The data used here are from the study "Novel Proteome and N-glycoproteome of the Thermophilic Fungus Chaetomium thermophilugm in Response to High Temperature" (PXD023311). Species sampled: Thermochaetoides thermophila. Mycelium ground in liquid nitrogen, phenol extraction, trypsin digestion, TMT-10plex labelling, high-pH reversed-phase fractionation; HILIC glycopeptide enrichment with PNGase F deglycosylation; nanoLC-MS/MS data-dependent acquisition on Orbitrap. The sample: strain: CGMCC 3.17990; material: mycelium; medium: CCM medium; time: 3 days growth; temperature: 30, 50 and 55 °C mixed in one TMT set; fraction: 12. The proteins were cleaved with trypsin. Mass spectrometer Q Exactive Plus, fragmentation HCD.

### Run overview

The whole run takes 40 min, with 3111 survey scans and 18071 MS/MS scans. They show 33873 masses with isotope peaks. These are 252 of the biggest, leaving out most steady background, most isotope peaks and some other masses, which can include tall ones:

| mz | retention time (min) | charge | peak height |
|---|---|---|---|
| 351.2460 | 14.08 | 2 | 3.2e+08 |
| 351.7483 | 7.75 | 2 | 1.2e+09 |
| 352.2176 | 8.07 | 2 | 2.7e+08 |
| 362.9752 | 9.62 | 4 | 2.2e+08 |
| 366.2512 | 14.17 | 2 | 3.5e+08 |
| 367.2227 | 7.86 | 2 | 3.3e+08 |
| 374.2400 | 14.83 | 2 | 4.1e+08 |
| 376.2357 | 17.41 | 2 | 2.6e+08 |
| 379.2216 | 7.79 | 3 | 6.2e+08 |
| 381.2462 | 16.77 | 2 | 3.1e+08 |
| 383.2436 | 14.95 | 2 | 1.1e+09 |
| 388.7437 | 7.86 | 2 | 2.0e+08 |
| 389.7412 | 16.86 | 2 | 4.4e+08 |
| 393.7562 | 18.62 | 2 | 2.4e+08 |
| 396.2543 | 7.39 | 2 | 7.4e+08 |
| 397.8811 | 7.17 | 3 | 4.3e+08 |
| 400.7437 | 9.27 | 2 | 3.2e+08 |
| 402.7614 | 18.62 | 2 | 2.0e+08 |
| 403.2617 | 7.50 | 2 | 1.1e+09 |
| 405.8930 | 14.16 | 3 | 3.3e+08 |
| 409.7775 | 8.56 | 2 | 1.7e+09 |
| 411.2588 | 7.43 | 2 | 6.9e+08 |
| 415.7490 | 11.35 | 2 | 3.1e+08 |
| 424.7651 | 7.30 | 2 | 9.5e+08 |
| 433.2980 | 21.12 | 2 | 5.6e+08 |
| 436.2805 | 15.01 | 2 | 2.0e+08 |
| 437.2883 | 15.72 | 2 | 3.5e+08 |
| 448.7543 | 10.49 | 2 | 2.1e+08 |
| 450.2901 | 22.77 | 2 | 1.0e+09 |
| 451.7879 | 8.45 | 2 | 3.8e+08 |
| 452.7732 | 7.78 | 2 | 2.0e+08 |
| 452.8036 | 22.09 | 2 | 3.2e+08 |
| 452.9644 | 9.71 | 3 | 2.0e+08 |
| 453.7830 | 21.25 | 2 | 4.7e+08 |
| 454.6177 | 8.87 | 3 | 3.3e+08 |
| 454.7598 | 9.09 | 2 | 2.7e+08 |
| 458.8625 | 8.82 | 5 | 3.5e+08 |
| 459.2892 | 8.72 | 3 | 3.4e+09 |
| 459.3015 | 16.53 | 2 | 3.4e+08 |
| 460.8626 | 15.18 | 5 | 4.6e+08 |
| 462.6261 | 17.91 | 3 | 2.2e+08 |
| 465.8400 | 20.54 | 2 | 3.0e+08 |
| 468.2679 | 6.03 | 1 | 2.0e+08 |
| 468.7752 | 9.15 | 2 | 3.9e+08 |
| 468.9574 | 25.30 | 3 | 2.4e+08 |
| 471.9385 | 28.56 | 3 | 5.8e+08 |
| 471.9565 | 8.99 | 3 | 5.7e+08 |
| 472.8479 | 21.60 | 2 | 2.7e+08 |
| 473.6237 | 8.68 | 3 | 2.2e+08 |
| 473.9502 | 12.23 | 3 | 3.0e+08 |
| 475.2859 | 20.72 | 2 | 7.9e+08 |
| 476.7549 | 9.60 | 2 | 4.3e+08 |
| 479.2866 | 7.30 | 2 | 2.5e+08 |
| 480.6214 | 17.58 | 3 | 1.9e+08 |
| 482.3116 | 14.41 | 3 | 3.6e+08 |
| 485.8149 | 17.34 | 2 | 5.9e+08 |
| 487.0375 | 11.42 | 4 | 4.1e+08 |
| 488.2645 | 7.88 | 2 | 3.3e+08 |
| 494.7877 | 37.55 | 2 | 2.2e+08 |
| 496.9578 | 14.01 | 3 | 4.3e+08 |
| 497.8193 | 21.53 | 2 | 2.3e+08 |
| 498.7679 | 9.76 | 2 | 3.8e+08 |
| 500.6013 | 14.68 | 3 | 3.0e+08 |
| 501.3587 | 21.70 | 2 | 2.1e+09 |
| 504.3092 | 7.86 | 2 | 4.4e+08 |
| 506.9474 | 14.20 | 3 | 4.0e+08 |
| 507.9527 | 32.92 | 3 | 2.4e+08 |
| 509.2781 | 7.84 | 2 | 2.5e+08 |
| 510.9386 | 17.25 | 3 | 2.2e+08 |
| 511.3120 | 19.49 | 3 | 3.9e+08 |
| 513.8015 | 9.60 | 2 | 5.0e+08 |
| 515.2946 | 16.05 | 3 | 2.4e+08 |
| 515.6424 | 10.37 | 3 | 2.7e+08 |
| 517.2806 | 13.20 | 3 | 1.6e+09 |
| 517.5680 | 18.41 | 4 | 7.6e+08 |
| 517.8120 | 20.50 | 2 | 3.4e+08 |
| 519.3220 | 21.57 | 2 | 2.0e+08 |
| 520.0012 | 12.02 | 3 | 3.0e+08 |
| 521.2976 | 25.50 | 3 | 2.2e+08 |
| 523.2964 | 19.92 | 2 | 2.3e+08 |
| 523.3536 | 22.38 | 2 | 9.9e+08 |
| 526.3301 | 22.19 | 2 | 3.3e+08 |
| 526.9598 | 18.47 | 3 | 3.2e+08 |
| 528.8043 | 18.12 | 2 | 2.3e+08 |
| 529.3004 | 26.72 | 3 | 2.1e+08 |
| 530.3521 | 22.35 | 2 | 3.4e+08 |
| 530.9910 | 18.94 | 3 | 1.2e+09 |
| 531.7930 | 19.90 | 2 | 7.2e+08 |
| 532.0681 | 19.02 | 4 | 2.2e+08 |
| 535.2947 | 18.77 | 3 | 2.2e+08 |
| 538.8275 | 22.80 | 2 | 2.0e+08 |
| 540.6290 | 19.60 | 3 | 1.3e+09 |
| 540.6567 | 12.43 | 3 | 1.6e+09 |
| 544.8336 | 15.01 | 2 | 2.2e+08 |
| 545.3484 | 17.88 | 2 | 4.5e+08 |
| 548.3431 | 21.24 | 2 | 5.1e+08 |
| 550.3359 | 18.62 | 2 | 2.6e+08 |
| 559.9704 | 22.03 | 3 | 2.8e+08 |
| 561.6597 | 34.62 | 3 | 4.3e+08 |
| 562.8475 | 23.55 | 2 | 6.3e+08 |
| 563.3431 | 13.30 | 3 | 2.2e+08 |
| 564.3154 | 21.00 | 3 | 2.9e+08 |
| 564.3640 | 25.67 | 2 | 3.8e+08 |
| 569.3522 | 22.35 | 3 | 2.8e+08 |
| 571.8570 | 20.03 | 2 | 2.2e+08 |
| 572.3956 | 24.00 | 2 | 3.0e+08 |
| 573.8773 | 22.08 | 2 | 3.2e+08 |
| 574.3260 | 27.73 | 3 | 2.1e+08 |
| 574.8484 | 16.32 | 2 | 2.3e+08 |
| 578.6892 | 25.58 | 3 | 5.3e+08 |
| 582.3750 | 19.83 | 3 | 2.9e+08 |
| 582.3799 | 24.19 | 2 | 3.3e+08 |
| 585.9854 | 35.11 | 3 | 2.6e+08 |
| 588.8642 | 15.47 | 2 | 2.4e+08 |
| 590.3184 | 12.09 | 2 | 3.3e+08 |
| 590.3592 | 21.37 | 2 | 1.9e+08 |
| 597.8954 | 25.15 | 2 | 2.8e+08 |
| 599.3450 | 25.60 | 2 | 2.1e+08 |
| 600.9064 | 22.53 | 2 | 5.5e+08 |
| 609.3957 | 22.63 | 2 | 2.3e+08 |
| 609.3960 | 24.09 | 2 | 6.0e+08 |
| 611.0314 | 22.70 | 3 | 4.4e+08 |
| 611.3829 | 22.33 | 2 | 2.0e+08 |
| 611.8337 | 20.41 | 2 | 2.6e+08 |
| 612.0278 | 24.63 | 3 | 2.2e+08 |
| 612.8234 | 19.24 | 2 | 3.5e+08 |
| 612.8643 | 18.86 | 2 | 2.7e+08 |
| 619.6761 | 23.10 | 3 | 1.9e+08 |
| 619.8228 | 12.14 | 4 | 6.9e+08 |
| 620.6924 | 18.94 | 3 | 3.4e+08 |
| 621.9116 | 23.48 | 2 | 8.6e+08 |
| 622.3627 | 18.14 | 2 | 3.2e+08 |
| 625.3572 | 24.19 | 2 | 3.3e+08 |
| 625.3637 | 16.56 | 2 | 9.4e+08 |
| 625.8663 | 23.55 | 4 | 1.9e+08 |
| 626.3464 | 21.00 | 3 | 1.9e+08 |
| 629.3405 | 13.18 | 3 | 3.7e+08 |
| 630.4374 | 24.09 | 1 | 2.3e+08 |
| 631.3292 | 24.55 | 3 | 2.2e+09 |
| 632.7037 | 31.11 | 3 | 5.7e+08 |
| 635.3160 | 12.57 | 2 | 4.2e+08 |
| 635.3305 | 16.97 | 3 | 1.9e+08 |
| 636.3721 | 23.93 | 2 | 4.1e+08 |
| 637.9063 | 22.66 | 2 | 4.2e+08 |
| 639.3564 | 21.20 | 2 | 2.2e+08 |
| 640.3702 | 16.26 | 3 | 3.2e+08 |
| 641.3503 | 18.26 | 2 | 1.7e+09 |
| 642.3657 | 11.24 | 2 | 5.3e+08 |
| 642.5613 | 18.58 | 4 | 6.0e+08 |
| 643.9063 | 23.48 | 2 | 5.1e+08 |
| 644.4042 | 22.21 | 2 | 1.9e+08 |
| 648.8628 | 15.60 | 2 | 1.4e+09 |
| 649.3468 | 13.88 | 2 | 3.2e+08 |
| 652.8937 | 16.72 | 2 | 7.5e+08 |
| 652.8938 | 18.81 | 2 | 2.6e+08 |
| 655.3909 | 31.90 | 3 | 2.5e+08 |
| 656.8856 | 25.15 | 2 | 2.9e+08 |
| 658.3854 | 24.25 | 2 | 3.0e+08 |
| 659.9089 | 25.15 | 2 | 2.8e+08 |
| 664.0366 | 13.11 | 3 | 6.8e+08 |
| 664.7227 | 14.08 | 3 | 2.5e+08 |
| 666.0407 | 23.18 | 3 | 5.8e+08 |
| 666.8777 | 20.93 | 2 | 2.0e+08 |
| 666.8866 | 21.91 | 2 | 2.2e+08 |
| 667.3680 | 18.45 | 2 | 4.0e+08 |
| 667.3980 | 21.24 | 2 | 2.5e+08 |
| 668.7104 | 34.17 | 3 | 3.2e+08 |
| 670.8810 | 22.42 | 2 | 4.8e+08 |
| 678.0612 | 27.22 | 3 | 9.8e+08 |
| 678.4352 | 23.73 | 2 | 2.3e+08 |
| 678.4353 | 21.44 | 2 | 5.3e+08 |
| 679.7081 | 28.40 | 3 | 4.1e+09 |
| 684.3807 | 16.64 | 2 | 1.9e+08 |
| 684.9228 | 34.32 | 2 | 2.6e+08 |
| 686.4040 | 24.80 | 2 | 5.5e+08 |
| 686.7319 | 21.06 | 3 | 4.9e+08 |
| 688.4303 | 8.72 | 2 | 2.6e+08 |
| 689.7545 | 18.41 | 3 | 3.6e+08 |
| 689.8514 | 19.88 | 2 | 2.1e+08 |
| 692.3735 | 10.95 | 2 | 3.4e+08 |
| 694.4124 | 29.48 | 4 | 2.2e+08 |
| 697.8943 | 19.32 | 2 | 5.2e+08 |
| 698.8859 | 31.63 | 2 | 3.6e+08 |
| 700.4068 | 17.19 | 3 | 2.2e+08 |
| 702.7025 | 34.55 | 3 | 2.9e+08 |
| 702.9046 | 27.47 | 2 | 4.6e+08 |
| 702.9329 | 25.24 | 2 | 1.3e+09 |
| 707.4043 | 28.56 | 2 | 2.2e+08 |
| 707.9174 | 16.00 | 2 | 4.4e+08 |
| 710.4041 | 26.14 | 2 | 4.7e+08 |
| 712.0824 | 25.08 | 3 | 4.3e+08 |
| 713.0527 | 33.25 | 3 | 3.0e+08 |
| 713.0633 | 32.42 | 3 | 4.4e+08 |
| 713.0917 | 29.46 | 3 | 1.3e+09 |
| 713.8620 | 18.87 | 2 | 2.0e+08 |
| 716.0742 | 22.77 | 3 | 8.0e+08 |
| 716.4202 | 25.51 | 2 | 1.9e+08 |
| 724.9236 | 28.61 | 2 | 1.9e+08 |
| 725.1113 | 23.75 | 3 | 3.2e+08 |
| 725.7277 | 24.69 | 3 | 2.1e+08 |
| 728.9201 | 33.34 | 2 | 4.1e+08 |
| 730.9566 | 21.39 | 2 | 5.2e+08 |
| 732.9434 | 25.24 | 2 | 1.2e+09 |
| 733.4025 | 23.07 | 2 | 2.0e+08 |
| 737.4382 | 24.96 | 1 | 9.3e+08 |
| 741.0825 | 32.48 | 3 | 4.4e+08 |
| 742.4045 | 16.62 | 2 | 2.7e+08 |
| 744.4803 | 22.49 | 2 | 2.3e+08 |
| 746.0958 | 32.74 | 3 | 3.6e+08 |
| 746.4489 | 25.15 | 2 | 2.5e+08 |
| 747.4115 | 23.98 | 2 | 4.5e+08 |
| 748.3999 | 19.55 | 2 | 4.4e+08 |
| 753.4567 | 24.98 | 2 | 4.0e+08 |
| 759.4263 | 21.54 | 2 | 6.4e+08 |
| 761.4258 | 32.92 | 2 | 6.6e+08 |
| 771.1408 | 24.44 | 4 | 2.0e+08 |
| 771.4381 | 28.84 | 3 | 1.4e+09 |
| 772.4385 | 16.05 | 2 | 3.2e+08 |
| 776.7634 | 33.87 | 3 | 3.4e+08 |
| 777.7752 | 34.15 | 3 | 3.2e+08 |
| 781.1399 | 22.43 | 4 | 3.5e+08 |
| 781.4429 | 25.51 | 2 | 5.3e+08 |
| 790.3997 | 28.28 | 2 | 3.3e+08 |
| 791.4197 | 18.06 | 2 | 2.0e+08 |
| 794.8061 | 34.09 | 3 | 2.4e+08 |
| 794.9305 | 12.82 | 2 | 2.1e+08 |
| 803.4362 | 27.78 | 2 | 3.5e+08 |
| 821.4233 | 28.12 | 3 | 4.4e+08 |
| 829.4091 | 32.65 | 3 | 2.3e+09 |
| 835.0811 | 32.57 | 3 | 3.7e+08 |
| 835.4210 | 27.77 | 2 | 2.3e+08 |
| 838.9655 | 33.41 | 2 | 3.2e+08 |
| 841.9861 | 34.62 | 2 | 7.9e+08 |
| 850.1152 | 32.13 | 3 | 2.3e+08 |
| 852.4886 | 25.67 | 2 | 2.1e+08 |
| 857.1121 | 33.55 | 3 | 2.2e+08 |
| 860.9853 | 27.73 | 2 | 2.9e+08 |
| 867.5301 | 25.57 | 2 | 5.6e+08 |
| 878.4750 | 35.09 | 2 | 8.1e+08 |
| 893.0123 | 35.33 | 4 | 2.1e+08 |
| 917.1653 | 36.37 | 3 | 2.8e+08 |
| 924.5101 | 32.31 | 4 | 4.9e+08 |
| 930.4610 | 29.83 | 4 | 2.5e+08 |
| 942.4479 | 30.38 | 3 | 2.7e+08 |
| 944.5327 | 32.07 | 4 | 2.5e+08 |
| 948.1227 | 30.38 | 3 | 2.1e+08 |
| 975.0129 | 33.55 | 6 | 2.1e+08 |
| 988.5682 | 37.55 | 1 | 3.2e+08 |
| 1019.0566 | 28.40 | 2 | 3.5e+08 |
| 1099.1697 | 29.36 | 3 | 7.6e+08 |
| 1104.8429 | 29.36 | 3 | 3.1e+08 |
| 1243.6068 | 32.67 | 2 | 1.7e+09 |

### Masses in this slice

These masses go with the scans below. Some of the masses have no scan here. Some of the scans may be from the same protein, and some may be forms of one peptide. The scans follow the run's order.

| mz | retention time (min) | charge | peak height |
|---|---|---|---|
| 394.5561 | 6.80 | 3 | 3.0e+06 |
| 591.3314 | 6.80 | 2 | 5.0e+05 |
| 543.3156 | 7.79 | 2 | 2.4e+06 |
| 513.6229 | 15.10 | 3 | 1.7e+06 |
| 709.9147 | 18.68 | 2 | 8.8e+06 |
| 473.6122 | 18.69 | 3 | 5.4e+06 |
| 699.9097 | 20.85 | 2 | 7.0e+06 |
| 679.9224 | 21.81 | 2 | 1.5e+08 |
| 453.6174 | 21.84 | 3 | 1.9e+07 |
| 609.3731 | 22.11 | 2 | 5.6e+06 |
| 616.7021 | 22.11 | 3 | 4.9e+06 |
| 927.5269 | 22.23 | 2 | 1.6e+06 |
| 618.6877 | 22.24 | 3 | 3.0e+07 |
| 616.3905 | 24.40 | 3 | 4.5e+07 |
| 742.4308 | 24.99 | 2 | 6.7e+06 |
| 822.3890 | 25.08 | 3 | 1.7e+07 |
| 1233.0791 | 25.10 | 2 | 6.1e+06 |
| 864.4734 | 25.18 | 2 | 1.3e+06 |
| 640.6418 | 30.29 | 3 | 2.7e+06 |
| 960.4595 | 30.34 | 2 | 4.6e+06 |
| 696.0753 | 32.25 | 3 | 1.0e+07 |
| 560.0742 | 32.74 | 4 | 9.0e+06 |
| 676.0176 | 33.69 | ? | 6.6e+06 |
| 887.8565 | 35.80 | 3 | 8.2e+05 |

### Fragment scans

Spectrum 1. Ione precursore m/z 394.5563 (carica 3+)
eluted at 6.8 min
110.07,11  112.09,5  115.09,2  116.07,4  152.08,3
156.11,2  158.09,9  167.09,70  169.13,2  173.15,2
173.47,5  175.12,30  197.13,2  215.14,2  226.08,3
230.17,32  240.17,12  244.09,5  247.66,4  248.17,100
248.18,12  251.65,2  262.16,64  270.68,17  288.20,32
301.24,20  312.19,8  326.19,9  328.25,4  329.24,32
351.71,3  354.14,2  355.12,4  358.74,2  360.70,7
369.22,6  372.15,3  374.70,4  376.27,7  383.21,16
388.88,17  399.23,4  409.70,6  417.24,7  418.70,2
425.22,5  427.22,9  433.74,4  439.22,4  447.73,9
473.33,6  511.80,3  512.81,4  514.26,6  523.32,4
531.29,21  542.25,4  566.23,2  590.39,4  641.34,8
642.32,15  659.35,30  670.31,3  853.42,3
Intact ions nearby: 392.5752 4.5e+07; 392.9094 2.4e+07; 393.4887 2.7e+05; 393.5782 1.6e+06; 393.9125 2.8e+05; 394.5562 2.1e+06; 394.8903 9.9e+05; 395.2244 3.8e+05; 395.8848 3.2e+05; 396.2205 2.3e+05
Assigned peaks: 175.12 y1 +R | 288.20 y2 +I | 417.24 y3 +E | 531.29 y4 +N | 659.35 y5 +Q | 853.42 y6 +H(+57.02) | 427.22 y6^2 | 329.24 b1 +(+229.16)-V | 523.32 b2 +H(+57.02) | 262.16 b2^2 | 326.19 b3^2 +Q | 383.21 b4^2 +N | 447.73 b5^2 +E | 158.09 y1-NH3 | 399.23 y3-H2O | 514.26 y4-NH3 | 641.34 y5-H2O | 642.32 y5-NH3 | 418.70 y6-NH3^2 | 374.70 b4-NH3^2 | 439.22 b5-NH3^2 | 301.24 a1 | 388.88 p-NH3^3 | 226.08 NE-H2O internal | 244.09 NE internal | 354.14 QNE-H2O internal | 372.15 QNE internal | 566.23 H(+57.02)QNE internal | 110.07 imm. H | 112.09 imm. R-NH3 | 230.17 tag ion
Rank 1: (+229.16)-VH(+57.02)QNEIR
Chance of being right: 90%

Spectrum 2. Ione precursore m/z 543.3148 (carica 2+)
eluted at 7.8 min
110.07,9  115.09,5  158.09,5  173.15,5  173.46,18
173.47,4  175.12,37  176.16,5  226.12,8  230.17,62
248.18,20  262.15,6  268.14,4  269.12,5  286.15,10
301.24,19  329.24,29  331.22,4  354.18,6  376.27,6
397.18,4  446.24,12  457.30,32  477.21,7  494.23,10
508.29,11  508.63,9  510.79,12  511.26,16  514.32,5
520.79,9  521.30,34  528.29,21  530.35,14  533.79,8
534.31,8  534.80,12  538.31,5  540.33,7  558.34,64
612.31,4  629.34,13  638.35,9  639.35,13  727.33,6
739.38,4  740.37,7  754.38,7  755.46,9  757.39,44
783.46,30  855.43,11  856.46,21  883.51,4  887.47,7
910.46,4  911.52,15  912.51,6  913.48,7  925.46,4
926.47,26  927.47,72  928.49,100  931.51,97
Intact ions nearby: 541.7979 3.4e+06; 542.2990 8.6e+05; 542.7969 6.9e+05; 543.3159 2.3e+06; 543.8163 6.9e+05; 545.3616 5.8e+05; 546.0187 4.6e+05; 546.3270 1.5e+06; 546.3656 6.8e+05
Assigned peaks: 175.12 y1 +R | 528.29 y4 +PQQ | 629.34 y5 +T | 757.39 y6 +Q | 329.24 b1 +(+229.16)-V | 457.30 b2 +Q | 558.34 b3 +T | 783.46 b5 +PQ | 158.09 y1-NH3 | 286.15 y2-NH3 | 511.26 y4-NH3 | 612.31 y5-NH3 | 739.38 y6-H2O | 740.37 y6-NH3 | 540.33 b3-H2O | 301.24 a1 | 530.35 a3 | 755.46 a5 | 534.31 p-H2O^2 | 534.80 p-NH3^2 | 354.18 PQQ internal | 230.17 tag ion
Rank 1: (+229.16)-VQTPQQR
Chance of being right: 98%

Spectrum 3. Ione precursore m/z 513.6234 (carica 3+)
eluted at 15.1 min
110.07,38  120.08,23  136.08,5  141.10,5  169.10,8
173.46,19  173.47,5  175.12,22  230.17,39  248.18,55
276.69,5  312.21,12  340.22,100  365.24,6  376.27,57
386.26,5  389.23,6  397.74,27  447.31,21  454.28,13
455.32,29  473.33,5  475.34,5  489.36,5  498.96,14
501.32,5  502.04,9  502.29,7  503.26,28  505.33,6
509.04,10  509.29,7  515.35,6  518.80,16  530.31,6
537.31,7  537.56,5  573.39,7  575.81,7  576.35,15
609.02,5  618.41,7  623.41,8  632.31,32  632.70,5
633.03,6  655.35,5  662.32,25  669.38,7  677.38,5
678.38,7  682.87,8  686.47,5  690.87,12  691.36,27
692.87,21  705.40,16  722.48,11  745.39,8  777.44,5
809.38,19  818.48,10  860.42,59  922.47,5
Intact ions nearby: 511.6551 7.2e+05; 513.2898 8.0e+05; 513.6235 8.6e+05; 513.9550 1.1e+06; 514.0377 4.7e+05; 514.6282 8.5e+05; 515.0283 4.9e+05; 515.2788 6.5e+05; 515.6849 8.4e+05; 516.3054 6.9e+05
Assigned peaks: 175.12 y1 +R | 340.22 y3^2 +FK(+229.16) | 397.74 y4^2 +N(+0.98) | 454.28 y5^2 +I | 518.80 y6^2 +E | 503.26 b3 +(+229.16)-ASD | 632.31 b4 +E | 745.39 b5 +I | 860.42 b6 +N(+0.98) | 515.35 y2-NH3 | 777.44 y4-NH3 | 389.23 y4-NH3^2 | 120.08 imm. F | 230.17 tag ion
Rank 1: (+229.16)-ASDEIN(+0.98)FK(+229.16)R
Chance of being right: 95%

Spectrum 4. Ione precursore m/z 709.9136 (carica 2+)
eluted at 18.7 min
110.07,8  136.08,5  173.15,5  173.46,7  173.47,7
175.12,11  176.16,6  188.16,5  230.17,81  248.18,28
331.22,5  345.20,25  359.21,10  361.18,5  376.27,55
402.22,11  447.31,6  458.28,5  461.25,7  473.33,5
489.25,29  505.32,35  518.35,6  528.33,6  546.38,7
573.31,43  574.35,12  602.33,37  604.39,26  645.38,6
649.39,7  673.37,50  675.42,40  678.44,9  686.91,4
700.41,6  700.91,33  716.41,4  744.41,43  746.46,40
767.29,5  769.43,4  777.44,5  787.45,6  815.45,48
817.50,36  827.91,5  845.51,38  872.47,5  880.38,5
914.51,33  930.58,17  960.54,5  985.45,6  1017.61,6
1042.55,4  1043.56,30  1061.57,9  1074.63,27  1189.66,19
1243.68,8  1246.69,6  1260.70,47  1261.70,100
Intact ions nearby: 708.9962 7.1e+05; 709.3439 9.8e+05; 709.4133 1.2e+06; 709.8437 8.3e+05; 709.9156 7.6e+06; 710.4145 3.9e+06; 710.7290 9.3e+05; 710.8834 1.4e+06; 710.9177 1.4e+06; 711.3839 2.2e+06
Assigned peaks: 376.27 y1 +K(+229.16) | 505.32 y2 +E | 604.39 y3 +V | 675.42 y4 +A | 746.46 y5 +A | 817.50 y6 +A | 930.58 y7 +L | 1017.61 y8 +S | 1074.63 y9 +G | 345.20 b1 +(+229.16)-D | 402.22 b2 +G | 489.25 b3 +S | 602.33 b4 +L | 673.37 b5 +A | 744.41 b6 +A | 815.45 b7 +A | 914.51 b8 +V | 1043.56 b9 +E | 461.25 a3 | 645.38 a5 | 716.41 a6 | 787.45 a7 | 700.91 p-H2O^2 | 230.17 tag ion
Rank 1: (+229.16)-DGSLAAAVEK(+229.16)
Chance of being right: 99%

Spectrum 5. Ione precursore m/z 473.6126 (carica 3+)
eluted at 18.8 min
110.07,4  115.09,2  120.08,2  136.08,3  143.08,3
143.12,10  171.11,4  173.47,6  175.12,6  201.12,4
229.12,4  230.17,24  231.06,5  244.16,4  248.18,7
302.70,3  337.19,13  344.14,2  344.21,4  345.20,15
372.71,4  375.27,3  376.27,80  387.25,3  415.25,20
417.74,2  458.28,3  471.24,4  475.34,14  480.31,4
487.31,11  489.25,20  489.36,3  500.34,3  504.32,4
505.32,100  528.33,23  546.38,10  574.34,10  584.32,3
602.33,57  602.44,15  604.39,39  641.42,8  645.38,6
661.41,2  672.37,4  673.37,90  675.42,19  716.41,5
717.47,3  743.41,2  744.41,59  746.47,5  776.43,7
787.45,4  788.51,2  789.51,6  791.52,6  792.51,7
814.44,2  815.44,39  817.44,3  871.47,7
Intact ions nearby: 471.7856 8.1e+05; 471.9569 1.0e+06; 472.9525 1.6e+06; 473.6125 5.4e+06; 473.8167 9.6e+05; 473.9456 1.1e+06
The same neutral mass as scan 4, in a different charge state and at about the same time. Recurring here: scan 4's b4, b5, b6, b7, y1, y2, y3 and y4.
Assigned peaks: 376.27 y1 +K(+229.16) | 505.32 y2 +E | 604.39 y3 +V | 302.70 y3^2 | 675.42 y4 +A | 345.20 b1 +(+229.16)-D | 489.25 b3 +GS | 602.33 b4 +L | 673.37 b5 +A | 744.41 b6 +A | 815.44 b7 +A | 487.31 y2-H2O | 244.16 y2-H2O^2 | 471.24 b3-H2O | 584.32 b4-H2O | 574.34 a4 | 645.38 a5 | 716.41 a6 | 787.45 a7 | 115.09 AA-CO internal | 143.08 AA internal | 143.12 AV-CO internal | 171.11 AV internal | 201.12 SL internal | 229.12 VE internal | 230.17 tag ion
Rank 1: (+229.16)-DGSLAAAVEK(+229.16)
Chance of being right: 99%

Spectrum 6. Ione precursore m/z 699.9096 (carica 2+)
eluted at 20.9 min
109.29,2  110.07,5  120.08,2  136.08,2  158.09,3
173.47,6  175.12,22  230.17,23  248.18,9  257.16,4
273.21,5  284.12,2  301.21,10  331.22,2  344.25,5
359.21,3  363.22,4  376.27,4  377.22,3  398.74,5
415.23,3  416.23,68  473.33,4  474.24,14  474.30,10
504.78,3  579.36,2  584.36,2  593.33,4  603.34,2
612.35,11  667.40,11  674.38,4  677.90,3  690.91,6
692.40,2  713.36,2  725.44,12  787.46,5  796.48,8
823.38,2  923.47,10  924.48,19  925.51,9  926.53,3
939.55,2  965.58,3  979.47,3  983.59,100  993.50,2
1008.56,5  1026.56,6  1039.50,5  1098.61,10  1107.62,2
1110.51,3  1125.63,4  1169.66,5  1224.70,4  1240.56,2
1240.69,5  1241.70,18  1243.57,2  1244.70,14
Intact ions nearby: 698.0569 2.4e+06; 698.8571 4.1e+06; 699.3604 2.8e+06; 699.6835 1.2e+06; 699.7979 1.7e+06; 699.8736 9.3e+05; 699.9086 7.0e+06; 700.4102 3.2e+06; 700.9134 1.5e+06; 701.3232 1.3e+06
Assigned peaks: 175.12 y1 +R | 474.30 y4 +TVV | 603.34 y5 +E | 674.38 y6 +A | 787.46 y7 +L | 983.59 y9 +PV | 1098.61 y10 +D | 301.21 b1 +(+229.16)-A | 416.23 b2 +D | 612.35 b4 +PV | 725.44 b5 +L | 796.48 b6 +A | 925.51 b7 +E | 1026.56 b8 +T | 1125.63 b9 +V | 1224.70 b10 +V | 158.09 y1-NH3 | 257.16 y2-NH3 | 965.58 y9-H2O | 1008.56 b8-H2O | 1107.62 b9-H2O | 273.21 a1 | 584.36 a4 | 690.91 p-H2O^2 | 230.17 tag ion
Rank 1: (+229.16)-ADPVLAETVVR
Chance of being right: 99%

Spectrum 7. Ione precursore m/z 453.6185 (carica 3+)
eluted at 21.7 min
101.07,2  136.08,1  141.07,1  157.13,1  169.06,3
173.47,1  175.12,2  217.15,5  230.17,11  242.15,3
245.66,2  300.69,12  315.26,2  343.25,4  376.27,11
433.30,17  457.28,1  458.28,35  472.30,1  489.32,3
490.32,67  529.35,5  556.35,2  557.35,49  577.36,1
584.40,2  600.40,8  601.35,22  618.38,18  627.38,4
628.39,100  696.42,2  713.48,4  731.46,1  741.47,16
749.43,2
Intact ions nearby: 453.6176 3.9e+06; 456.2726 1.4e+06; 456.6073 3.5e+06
Assigned peaks: 376.27 y1 +K(+229.16) | 433.30 y2 +G | 217.15 y2^2 | 490.32 y3 +G | 245.66 y3^2 | 618.38 y4 +Q | 731.46 y5 +L | 343.25 b1 +(+229.16)-L | 458.28 b2 +D | 557.35 b3 +V | 628.39 b4 +A | 741.47 b5 +L | 601.35 y4-NH3 | 315.26 a1 | 529.35 a3 | 713.48 a5 | 242.15 LQ internal | 101.07 imm. Q | 230.17 tag ion
Rank 1: (+229.16)-LDVALQGGK(+229.16)
Chance of being right: 99%

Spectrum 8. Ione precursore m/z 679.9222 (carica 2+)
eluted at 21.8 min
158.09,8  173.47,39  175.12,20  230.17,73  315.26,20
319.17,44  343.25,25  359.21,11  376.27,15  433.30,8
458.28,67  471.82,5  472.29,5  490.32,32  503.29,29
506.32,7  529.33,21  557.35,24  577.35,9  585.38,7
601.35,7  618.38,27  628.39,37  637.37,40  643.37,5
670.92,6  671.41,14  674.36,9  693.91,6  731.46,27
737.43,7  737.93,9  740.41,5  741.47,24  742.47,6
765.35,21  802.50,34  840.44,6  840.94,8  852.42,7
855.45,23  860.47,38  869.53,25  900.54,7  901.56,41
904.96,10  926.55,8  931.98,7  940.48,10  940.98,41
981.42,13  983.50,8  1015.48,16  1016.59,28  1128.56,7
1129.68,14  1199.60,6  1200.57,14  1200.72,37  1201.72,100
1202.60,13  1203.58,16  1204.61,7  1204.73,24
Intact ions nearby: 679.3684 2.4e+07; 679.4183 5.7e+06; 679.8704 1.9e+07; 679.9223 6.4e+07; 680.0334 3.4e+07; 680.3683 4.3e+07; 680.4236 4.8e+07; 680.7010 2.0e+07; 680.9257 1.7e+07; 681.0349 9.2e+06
Same neutral mass as scan 7, in a different charge state and at about the same time. The peaks in common include scan 7's b3, b4, b5, y1, y2, y3, y4 and y5.
Assigned peaks: 376.27 y1 +K(+229.16) | 433.30 y2 +G | 490.32 y3 +G | 618.38 y4 +Q | 731.46 y5 +L | 802.50 y6 +A | 901.56 y7 +V | 1016.59 y8 +D | 343.25 b1 +(+229.16)-L | 458.28 b2 +D | 557.35 b3 +V | 628.39 b4 +A | 741.47 b5 +L | 869.53 b6 +Q | 926.55 b7 +G | 601.35 y4-NH3 | 315.26 a1 | 670.92 p-H2O^2 | 671.41 p-NH3^2 | 230.17 tag ion
Rank 1: (+229.16)-LDVALQGGK(+229.16)
Chance of being right: 99%
Probably co-isolated: (+229.16)-LYAYDQLSR (2+, m/z 679.37): 175.12 y1 | 503.29 y4 | 506.32 b2 | 577.35 b3 | 740.41 b4 | 852.42 y7 | 855.45 b5 | 983.50 b6 | 1015.48 y8

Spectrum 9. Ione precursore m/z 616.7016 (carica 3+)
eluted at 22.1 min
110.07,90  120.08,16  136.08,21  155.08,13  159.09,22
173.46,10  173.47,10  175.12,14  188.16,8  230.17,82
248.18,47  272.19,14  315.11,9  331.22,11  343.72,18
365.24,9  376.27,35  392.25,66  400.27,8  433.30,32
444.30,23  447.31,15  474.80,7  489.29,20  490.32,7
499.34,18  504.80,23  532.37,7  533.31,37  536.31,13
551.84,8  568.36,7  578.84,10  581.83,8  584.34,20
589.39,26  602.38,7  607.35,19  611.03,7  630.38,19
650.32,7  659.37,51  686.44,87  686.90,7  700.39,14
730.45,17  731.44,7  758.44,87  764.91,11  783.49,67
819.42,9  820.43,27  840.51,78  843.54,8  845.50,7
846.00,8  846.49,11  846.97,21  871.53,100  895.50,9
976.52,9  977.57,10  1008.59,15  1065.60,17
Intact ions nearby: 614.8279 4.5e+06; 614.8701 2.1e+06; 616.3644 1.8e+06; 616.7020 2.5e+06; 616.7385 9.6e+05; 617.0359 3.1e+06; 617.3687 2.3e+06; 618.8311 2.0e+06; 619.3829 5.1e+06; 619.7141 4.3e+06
Assigned peaks: 376.27 y1 +K(+229.16) | 433.30 y2 +G | 532.37 y3 +V | 589.39 y4 +G | 686.44 y5 +P | 343.72 y5^2 | 783.49 y6 +P | 392.25 y6^2 | 840.51 y7 +G | 977.57 y8 +H | 489.29 y8^2 | 400.27 b2 +(+229.16)-GL | 499.34 b3 +V | 659.37 b4 +C(+57.02) | 758.44 b5 +V | 871.53 b6 +L | 1008.59 b7 +H | 504.80 b7^2 | 1065.60 b8 +G | 533.31 b8^2 | 581.83 b9^2 +P | 730.45 a5 | 155.08 GP internal | 110.07 imm. H | 230.17 tag ion
Rank 1: (+229.16)-GLVC(+57.02)VLHGPPGVGK(+229.16)
Chance of being right: 99%

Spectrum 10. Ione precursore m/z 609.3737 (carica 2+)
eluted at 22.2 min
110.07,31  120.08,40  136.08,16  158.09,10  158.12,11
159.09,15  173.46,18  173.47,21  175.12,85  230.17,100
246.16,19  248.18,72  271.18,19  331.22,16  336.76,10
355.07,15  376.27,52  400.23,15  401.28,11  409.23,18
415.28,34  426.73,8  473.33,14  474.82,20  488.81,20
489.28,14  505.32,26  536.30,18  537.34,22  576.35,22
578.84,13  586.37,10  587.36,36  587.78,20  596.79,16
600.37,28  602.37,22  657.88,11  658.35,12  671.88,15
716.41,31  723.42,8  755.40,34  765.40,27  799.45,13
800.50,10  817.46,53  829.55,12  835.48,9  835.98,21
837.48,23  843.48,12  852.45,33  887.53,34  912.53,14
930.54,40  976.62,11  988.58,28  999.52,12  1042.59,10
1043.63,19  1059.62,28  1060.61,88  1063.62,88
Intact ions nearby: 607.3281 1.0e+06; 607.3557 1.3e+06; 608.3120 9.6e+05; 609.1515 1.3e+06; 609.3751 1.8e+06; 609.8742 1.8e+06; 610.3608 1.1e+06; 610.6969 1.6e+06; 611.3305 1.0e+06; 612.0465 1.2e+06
Assigned peaks: 175.12 y1 +R | 401.28 y3 +LI | 800.50 y7 | 887.53 y8 +S | 331.22 b1 +(+229.16)-T | 489.28 b3 +SA | 602.37 b4 +L | 716.41 b5 +N | 817.46 b6 +T | 930.54 b7 +L | 1043.63 b8 +I | 158.09 y1-NH3 | 271.18 y2-NH3 | 799.45 b6-H2O | 912.53 b7-H2O | 600.37 p-H2O^2 | 230.17 tag ion
Rank 1: (+229.16)-TSALNTLIR
Chance of being right: 99%

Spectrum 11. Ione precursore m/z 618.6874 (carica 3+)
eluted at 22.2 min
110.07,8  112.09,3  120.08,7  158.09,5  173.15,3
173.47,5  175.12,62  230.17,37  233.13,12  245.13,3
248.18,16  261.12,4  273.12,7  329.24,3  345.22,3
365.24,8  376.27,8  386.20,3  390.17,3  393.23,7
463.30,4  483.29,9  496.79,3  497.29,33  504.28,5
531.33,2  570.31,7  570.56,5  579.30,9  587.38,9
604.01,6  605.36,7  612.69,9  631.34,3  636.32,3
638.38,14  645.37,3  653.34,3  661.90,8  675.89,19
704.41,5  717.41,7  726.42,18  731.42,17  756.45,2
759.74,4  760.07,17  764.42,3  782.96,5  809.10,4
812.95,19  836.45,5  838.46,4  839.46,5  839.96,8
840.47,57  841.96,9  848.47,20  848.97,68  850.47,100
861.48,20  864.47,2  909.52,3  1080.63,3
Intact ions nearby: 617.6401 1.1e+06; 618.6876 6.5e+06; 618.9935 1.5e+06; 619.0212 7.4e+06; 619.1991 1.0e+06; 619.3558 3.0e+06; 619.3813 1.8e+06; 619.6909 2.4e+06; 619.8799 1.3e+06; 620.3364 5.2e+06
Assigned peaks: 175.12 y1 +R | 504.28 y4 +TLD | 764.42 y6 +FI | 861.48 y7 +P | 638.38 y9^2 +GK(+229.16) | 731.42 y11^2 +GE | 393.23 b1 +(+229.16)-Y | 579.30 b3 +GE | 636.32 b4 +G | 497.29 b5^2 +K(+229.16) | 675.89 b8^2 +PFI | 726.42 b9^2 +T | 782.96 b10^2 +L | 840.47 b11^2 +D | 158.09 y1-NH3 | 273.12 y2-NH3 | 386.20 y3-NH3 | 717.41 b9-H2O^2 | 365.24 a1 | 612.69 p-H2O^3 | 245.13 PF internal | 112.09 imm. R-NH3 | 120.08 imm. F | 230.17 tag ion
Rank 1: (+229.16)-YGEGK(+229.16)PFITLDR
Chance of being right: 99%

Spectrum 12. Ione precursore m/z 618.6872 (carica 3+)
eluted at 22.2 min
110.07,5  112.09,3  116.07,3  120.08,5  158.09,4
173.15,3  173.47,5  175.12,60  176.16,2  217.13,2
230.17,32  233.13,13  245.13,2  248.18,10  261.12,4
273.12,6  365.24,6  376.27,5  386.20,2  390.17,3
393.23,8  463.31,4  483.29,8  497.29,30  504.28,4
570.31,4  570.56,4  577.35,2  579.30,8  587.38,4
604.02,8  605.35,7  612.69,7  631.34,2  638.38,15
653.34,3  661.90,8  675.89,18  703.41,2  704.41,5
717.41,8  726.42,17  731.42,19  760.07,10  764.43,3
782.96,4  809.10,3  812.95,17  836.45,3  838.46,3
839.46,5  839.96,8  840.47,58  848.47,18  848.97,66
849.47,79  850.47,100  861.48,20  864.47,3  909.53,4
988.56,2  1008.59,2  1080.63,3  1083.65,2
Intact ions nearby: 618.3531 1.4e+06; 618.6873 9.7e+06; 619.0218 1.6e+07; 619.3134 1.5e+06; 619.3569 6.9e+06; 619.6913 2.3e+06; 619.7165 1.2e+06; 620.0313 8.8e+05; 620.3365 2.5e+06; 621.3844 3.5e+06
The same precursor as scan 11 and at about the same time. Recurring here: that scan's b10^2, b11^2, y1, y4, y6, y7, y9^2 and y11^2.
Assigned peaks: 175.12 y1 +R | 504.28 y4 +TLD | 764.43 y6 +FI | 861.48 y7 +P | 638.38 y9^2 +GK(+229.16) | 731.42 y11^2 +GE | 393.23 b1 +(+229.16)-Y | 579.30 b3 +GE | 497.29 b5^2 +GK(+229.16) | 675.89 b8^2 +PFI | 726.42 b9^2 +T | 782.96 b10^2 +L | 840.47 b11^2 +D | 158.09 y1-NH3 | 273.12 y2-NH3 | 386.20 y3-NH3 | 717.41 b9-H2O^2 | 365.24 a1 | 612.69 p-H2O^3 | 112.09 imm. R-NH3 | 120.08 imm. F | 230.17 tag ion
Rank 1: (+229.16)-YGEGK(+229.16)PFITLDR
Chance of being right: 99%

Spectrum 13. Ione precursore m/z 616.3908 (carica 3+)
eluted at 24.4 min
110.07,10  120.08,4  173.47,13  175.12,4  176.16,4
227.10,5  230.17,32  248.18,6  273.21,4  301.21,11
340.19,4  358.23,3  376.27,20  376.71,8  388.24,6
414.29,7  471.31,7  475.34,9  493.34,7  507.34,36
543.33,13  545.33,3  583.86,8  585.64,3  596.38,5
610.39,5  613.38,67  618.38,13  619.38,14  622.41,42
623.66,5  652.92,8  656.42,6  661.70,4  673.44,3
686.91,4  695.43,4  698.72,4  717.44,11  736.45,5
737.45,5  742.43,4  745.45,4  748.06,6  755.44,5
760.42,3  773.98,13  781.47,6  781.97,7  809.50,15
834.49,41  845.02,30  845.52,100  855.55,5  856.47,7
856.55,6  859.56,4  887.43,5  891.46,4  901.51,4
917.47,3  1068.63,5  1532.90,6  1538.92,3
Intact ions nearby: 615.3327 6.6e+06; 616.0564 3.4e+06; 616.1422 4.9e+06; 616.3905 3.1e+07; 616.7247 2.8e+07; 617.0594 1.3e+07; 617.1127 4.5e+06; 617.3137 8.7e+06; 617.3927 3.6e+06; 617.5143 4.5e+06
Assigned peaks: 376.27 y1 +K(+229.16) | 475.34 y2 +V | 622.41 y3 +F | 834.49 y5 +PD | 596.38 y6^2 +K(+229.16) | 652.92 y7^2 +L | 717.44 y8^2 +E | 773.98 y9^2 +I | 301.21 b1 +(+229.16)-A | 414.29 b2 +I | 543.33 b3 +E | 656.42 b4 +L | 507.34 b5^2 +K(+229.16) | 613.38 b7^2 +PD | 686.91 b8^2 +F | 736.45 b9^2 +V | 273.21 a1 | 610.39 p-H2O^3 | 120.08 imm. F | 230.17 tag ion
Rank 1: (+229.16)-AIELK(+229.16)PDFVK(+229.16)
Chance of being right: 99%

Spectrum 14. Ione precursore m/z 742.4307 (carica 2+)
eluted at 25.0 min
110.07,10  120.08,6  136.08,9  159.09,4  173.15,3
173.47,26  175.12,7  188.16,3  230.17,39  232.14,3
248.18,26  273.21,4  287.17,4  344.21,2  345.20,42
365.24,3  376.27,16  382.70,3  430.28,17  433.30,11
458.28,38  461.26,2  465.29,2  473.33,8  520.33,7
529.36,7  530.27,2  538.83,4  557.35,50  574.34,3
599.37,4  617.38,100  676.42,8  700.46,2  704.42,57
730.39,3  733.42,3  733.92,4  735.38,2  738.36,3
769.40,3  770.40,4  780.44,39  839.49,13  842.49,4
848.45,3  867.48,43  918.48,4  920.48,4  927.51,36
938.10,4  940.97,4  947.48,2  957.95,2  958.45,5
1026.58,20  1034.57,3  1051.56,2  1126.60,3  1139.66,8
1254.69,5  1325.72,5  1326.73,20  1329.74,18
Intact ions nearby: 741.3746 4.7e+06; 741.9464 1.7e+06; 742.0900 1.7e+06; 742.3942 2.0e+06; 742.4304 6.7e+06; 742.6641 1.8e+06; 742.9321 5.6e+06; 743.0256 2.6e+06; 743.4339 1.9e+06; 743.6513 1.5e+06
Assigned peaks: 376.27 y1 +K(+229.16) | 433.30 y2 +G | 520.33 y3 +S | 617.38 y4 +P | 780.44 y5 +Y | 927.51 y6 +F | 1026.58 y7 +V | 1139.66 y8 +I | 345.20 b1 +(+229.16)-D | 458.28 b2 +I | 557.35 b3 +V | 704.42 b4 +F | 867.48 b5 +Y | 1051.56 b7 +PS | 599.37 y4-H2O | 430.28 a2 | 529.36 a3 | 676.42 a4 | 839.49 a5 | 733.42 p-H2O^2 | 120.08 imm. F | 136.08 imm. Y | 230.17 tag ion | 733.92 p-H2O^2 isotope
Rank 1: (+229.16)-DIVFYPSGK(+229.16)
Chance of being right: 99%

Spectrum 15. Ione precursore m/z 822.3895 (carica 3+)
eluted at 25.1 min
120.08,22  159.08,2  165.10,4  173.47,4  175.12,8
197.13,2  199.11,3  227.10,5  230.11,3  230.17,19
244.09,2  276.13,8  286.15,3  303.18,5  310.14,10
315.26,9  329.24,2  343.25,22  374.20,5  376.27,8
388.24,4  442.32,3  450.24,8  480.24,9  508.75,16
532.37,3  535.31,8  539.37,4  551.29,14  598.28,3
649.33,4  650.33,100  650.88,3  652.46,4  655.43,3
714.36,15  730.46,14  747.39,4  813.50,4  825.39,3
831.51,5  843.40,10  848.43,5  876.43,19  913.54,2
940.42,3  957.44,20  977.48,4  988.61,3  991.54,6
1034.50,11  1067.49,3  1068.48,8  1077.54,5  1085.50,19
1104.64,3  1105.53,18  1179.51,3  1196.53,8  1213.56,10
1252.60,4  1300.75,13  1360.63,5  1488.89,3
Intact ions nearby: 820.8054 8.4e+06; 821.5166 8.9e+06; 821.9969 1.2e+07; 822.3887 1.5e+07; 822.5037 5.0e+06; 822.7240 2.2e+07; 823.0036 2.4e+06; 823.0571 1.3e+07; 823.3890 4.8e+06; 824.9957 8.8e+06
Assigned peaks: 175.12 y1 +R | 303.18 y2 +Q | 450.24 y3 +F | 551.29 y4 +T | 714.36 y5 +Y | 843.40 y6 +E | 957.44 y7 +N | 1085.50 y8 +Q | 1213.56 y9 +Q | 1360.63 y10 +F | 388.24 b2 +(+229.16)-GT | 535.31 b3 +F | 650.33 b4 +D | 747.39 b5 +P | 876.43 b6 +E | 977.48 b7 +T | 1034.50 b8 +G | 1105.53 b9 +A | 1252.60 b10 +F | 286.15 y2-NH3 | 825.39 y6-H2O | 940.42 y7-NH3 | 1067.49 y8-H2O | 1068.48 y8-NH3 | 1196.53 y9-NH3 | 598.28 y9-H2O^2 | 848.43 a6 | 1077.54 a9 | 159.08 TG internal | 199.11 PE-CO internal | 227.10 PE internal | 230.11 TGA internal | 244.09 NE internal | 276.13 FQ internal | 120.08 imm. F | 230.17 tag ion
Rank 1: (+229.16)-GTFDPETGAFQQNEYTFQR
Chance of being right: 99%
Probably co-isolated: (+229.16)-LPVIC(+57.02)TPTGVK(+229.16) (2+, m/z 822.00): 376.27 y1 | 532.37 y3 | 539.37 b3 | 652.46 b4 | 730.46 y5 | 831.51 y6 | 913.54 b6 | 991.54 y7 | 1300.75 y10

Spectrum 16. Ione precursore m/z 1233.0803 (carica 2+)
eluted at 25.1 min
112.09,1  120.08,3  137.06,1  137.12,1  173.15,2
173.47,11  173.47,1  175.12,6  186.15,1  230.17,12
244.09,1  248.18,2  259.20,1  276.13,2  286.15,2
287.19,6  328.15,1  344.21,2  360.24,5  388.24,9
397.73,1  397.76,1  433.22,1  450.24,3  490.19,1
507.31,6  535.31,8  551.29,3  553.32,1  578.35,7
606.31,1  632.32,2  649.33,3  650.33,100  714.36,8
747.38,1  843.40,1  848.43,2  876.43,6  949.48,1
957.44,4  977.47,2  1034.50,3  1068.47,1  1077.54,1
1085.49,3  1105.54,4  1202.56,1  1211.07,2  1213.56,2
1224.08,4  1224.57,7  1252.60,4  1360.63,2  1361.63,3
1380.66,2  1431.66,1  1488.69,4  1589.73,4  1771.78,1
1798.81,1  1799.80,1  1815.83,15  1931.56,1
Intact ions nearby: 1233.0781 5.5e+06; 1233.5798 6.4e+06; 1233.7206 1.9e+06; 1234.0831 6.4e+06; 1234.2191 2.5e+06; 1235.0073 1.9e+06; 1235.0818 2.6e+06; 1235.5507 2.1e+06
Same neutral mass as scan 15, at another charge and at about the same time. The peaks in common include that scan's y3, y4, y5, y6, y7, y8, y9 and y10.
Assigned peaks: 175.12 y1 +R | 450.24 y3 +FQ | 551.29 y4 +T | 714.36 y5 +Y | 843.40 y6 +E | 957.44 y7 +N | 1085.49 y8 +Q | 1213.56 y9 +Q | 1360.63 y10 +F | 1431.66 y11 +A | 1488.69 y12 +G | 1589.73 y13 +T | 1815.83 y15 +PE | 287.19 b1 +(+229.16)-G | 388.24 b2 +T | 535.31 b3 +F | 650.33 b4 +D | 747.38 b5 +P | 876.43 b6 +E | 977.47 b7 +T | 1034.50 b8 +G | 1105.54 b9 +A | 1252.60 b10 +F | 1380.66 b11 +Q | 286.15 y2-NH3 | 433.22 y3-NH3 | 1068.47 y8-NH3 | 1798.81 y15-NH3 | 632.32 b4-H2O | 259.20 a1 | 360.24 a2 | 507.31 a3 | 848.43 a6 | 949.48 a7 | 1077.54 a9 | 1224.08 p-H2O^2 | 1224.57 p-NH3^2 | 244.09 NE internal | 276.13 FQ internal | 328.15 PET internal | 112.09 imm. R-NH3 | 120.08 imm. F | 230.17 tag ion | 1361.63 y10 isotope | 1799.80 y15-NH3 isotope
Rank 1: (+229.16)-GTFDPETGAFQQNEYTFQR
Chance of being right: 99%

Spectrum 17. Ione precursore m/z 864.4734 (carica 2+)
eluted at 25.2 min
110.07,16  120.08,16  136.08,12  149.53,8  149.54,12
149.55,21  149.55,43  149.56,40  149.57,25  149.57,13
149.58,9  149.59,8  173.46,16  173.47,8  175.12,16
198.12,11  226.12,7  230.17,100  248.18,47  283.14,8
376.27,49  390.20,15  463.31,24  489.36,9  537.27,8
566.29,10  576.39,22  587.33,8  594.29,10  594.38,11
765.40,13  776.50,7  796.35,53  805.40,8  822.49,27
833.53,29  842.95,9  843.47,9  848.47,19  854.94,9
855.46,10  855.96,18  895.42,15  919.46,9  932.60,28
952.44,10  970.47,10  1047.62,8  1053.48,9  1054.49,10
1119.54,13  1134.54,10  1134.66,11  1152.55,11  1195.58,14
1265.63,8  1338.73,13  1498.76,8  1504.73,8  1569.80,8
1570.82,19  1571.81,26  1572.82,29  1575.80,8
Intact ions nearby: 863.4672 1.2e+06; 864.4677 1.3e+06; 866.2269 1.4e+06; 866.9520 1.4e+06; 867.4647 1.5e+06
Assigned peaks: 376.27 y1 +K(+229.16) | 463.31 y2 +S | 576.39 y3 +L | 776.50 y5 +TV | 833.53 y6 +G | 932.60 y7 +V | 1047.62 y8 +D | 1134.66 y9 +S | 1338.73 y11 +GF | 390.20 b1 +(+229.16)-C(+57.02) | 594.29 b3 +GF | 796.35 b5 +SD | 895.42 b6 +V | 952.44 b7 +G | 1053.48 b8 +T | 1152.55 b9 +V | 1265.63 b10 +L | 1134.54 b9-H2O | 566.29 a3 | 855.46 p-H2O^2 | 855.96 p-NH3^2 | 120.08 imm. F | 230.17 tag ion | 1054.49 b8 isotope
Rank 1: (+229.16)-C(+57.02)GFSDVGTVLSK(+229.16)
Chance of being right: 99%

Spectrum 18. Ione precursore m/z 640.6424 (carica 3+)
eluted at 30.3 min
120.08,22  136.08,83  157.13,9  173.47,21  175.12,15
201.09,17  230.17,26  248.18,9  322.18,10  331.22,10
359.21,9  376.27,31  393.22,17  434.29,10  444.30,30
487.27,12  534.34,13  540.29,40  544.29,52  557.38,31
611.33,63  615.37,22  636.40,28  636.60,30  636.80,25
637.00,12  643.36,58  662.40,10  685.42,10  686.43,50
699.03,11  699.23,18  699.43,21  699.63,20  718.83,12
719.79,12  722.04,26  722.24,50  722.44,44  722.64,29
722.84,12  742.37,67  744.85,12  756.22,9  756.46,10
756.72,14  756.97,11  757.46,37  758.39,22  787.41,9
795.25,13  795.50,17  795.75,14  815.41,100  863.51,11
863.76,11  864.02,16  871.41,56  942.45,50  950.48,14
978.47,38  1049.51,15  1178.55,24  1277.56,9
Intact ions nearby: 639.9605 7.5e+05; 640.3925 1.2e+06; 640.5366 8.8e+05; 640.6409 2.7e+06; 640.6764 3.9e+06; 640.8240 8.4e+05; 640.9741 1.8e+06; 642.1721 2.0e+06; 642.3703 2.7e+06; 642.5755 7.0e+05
Assigned peaks: 175.12 y1 +R | 322.18 y2 +F | 393.22 y3 +A | 540.29 y4 +F | 611.33 y5 +A | 742.37 y6 +M | 871.41 y7 +E | 942.45 y8 +A | 1277.56 y11 +N(+0.98)GY | 359.21 b1 +(+229.16)-E | 487.27 b2 +Q | 544.29 b3 +G | 643.36 b4 +V | 758.39 b5 +N(+0.98) | 815.41 b6 +G | 978.47 b7 +Y | 1049.51 b8 +A | 1178.55 b9 +E | 331.22 a1 | 615.37 a4 | 787.41 a6 | 950.48 a7 | 201.09 AE internal | 120.08 imm. F | 136.08 imm. Y | 230.17 tag ion
Rank 1: (+229.16)-EQGVN(+0.98)GYAEMAFAFR
Chance of being right: 99%

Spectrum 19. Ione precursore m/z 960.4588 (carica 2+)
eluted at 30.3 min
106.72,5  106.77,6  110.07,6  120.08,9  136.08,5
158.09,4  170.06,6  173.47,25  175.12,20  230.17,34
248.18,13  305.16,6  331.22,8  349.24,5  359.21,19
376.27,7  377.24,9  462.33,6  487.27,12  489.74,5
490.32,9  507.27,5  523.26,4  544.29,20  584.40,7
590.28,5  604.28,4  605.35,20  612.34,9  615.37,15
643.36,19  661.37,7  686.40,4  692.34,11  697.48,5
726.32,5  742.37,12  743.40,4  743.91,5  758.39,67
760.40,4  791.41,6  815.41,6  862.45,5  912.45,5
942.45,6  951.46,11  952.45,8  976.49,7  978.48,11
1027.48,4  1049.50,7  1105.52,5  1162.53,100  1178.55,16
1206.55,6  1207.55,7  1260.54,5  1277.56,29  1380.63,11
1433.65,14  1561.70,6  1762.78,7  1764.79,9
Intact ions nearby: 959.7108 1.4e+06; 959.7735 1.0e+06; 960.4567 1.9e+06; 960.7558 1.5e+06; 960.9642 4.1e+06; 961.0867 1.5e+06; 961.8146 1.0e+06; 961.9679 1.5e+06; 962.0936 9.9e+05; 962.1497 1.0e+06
The same neutral mass as scan 18, in a different charge state and at about the same time. The peaks in common include scan 18's b6, b7, b8, b9, y1, y6, y8 and y11.
Assigned peaks: 175.12 y1 +R | 742.37 y6 | 942.45 y8 +AE | 1105.52 y9 +Y | 1162.53 y10 +G | 1277.56 y11 +N(+0.98) | 1433.65 y13 +GV | 1561.70 y14 +Q | 359.21 b1 +(+229.16)-E | 487.27 b2 +Q | 544.29 b3 +G | 643.36 b4 +V | 758.39 b5 +N(+0.98) | 815.41 b6 +G | 978.48 b7 +Y | 1049.50 b8 +A | 1178.55 b9 +E | 1380.63 b11 +MA | 158.09 y1-NH3 | 305.16 y2-NH3 | 523.26 y4-NH3 | 1260.54 y11-NH3 | 331.22 a1 | 615.37 a4 | 951.46 p-H2O^2 | 120.08 imm. F | 136.08 imm. Y | 230.17 tag ion
Rank 1: (+229.16)-EQGVN(+0.98)GYAEMAFAFR
Chance of being right: 99%

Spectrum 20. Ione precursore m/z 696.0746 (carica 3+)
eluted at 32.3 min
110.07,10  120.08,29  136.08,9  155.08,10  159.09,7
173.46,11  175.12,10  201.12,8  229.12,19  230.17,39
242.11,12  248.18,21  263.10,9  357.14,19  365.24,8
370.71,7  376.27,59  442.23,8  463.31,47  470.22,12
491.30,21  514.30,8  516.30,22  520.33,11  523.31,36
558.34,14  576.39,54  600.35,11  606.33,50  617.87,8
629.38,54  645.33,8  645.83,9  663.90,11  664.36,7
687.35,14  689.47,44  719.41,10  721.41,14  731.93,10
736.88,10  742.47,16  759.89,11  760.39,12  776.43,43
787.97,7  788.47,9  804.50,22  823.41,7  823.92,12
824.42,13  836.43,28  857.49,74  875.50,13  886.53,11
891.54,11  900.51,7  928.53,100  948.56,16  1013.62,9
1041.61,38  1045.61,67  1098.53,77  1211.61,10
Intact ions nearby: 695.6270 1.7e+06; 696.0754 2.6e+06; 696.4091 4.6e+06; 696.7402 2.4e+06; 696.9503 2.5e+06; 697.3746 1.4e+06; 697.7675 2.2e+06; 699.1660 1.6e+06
Assigned peaks: 376.27 y1 +K(+229.16) | 463.31 y2 +S | 576.39 y3 +L | 689.47 y4 +L | 804.50 y5 +N(+0.98) | 891.54 y6 +S | 948.56 y7 +G | 1045.61 y8 +P | 523.31 y8^2 | 516.30 b3 +(+229.16)-AQS | 629.38 b4 +I | 742.47 b5 +I | 857.49 b6 +D | 928.53 b7 +A | 1041.61 b8 +L | 514.30 y8-H2O^2 | 1013.62 a8 | 155.08 PG internal | 201.12 SI internal | 229.12 ID internal | 242.11 PGS internal | 357.14 PGSN(+0.98) internal | 470.22 PGSN(+0.98)L internal | 230.17 tag ion
Rank 1: (+229.16)-AQSIIDALPGSN(+0.98)LLSK(+229.16)
Chance of being right: 99%

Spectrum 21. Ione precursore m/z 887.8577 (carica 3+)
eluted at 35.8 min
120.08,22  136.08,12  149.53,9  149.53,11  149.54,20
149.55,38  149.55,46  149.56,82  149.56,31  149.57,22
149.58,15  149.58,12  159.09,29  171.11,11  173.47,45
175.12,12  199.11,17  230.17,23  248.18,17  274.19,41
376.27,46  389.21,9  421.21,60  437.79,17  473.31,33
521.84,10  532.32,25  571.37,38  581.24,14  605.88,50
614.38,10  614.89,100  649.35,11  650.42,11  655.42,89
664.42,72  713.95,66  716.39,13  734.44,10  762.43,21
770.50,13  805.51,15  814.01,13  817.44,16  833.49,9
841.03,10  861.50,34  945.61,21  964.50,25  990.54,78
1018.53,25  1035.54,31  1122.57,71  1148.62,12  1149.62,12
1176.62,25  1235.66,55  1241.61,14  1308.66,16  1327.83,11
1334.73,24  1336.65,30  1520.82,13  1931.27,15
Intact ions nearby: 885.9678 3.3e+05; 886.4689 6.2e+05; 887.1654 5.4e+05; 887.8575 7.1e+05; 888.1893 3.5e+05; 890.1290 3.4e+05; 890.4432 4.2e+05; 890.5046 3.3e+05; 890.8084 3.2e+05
Assigned peaks: 175.12 y1 +R | 274.19 y2 +V | 389.21 y3 +D | 716.39 y6 +LVD | 817.44 y7 +T | 964.50 y8 +F | 1035.54 y9 +A | 1122.57 y10 +S | 1235.66 y11 +I | 1334.73 y12 +V | 1520.82 y14 +SV | 437.79 b4^2 | 945.61 b5 +A | 473.31 b5^2 | 521.84 b6^2 +P | 571.37 b7^2 +V | 614.89 b8^2 +S | 1327.83 b9 +V | 664.42 b9^2 | 713.95 b10^2 +V | 770.50 b11^2 +I | 814.01 b12^2 +S | 605.88 b8-H2O^2 | 655.42 b9-H2O^2 | 120.08 imm. F | 230.17 tag ion
Rank 1: (+229.16)-K(+229.16)SVTAPVSVVISAFTLVDDVR
Chance of being right: 99%

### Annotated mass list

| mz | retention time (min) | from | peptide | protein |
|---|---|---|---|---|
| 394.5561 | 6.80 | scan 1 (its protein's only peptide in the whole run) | (+229.16)-VH(+57.02)QNEIR | Putative polyadenylated RNA protein (G0SFK3) (rests on one peptide) |
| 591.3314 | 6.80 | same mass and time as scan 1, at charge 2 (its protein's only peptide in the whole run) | (+229.16)-VH(+57.02)QNEIR | Putative polyadenylated RNA protein (G0SFK3) (rests on one peptide) |
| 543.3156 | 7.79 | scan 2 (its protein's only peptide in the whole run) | (+229.16)-VQTPQQR | Stress-associated endoplasmic reticulum protein (G0S7I9) (rests on one peptide) |
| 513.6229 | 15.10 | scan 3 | (+229.16)-ASDEIN(+0.98)FK(+229.16)R | Phosphoribosylformylglycinamidine synthase (G0S4K1) |
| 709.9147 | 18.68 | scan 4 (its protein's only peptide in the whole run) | (+229.16)-DGSLAAAVEK(+229.16) | Phosphatidylglycerophosphatase-like protein (G0SG55) (rests on one peptide) |
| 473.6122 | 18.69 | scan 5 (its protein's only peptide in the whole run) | (+229.16)-DGSLAAAVEK(+229.16) | Phosphatidylglycerophosphatase-like protein (G0SG55) (rests on one peptide) |
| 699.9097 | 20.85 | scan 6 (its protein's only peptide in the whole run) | (+229.16)-ADPVLAETVVR | MED5 (rests on one peptide) |
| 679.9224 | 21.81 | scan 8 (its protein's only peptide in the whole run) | (+229.16)-LDVALQGGK(+229.16) | Glutathione S-transferase-like protein (G0S391) (rests on one peptide) |
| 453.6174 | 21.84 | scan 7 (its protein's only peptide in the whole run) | (+229.16)-LDVALQGGK(+229.16) | Glutathione S-transferase-like protein (G0S391) (rests on one peptide) |
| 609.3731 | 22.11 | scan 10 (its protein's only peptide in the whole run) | (+229.16)-TSALNTLIR | RHO1 GDP-GTP exchange protein 1-like protein (G0RZY6) (rests on one peptide) |
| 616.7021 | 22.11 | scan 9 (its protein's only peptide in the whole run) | (+229.16)-GLVC(+57.02)VLHGPPGVGK(+229.16) | AAA+ ATPase domain-containing protein (G0SI18) (rests on one peptide) |
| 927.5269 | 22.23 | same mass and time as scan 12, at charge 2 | (+229.16)-YGEGK(+229.16)PFITLDR | Phosphoribosylformylglycinamidine synthase (G0S4K1) |
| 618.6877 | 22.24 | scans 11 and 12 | (+229.16)-YGEGK(+229.16)PFITLDR | Phosphoribosylformylglycinamidine synthase (G0S4K1) |
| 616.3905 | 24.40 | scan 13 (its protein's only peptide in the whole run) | (+229.16)-AIELK(+229.16)PDFVK(+229.16) | Serine/threonine-protein phosphatase (G0S7H5) (rests on one peptide) |
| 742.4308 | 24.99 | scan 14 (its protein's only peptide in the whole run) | (+229.16)-DIVFYPSGK(+229.16) | COP9 signalosome complex subunit 3 N-terminal helical repeats domain-containing protein (G0SDH0) (rests on one peptide) |
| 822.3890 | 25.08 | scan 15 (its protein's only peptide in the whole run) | (+229.16)-GTFDPETGAFQQNEYTFQR | DUF1237 domain-containing protein (G0S635) (rests on one peptide) |
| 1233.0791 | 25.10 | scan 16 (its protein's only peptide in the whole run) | (+229.16)-GTFDPETGAFQQNEYTFQR | DUF1237 domain-containing protein (G0S635) (rests on one peptide) |
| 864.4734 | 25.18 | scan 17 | (+229.16)-C(+57.02)GFSDVGTVLSK(+229.16) | Phosphoribosylformylglycinamidine synthase (G0S4K1) |
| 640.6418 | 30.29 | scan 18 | (+229.16)-EQGVN(+0.98)GYAEMAFAFR | Phosphoribosylformylglycinamidine synthase (G0S4K1) |
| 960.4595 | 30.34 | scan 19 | (+229.16)-EQGVN(+0.98)GYAEMAFAFR | Phosphoribosylformylglycinamidine synthase (G0S4K1) |
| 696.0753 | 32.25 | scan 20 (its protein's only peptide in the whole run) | (+229.16)-AQSIIDALPGSN(+0.98)LLSK(+229.16) | ATP synthase subunit 4 (G0RZL3) (rests on one peptide) |
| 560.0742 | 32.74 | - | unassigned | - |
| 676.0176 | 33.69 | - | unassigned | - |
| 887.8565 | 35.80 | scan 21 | (+229.16)-K(+229.16)SVTAPVSVVISAFTLVDDVR | Phosphoribosylformylglycinamidine synthase (G0S4K1) |

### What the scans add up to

- Scans 3, 11, 12, 17, 18, 19 and 21: 5 peptides of Phosphoribosylformylglycinamidine synthase (CTHT_0031290, G0S4K1, Chaetomium thermophilum). These scans cover residues 580-591, 829-849, 979-987, 1017-1028 and 1101-1115 of its 1355 residues.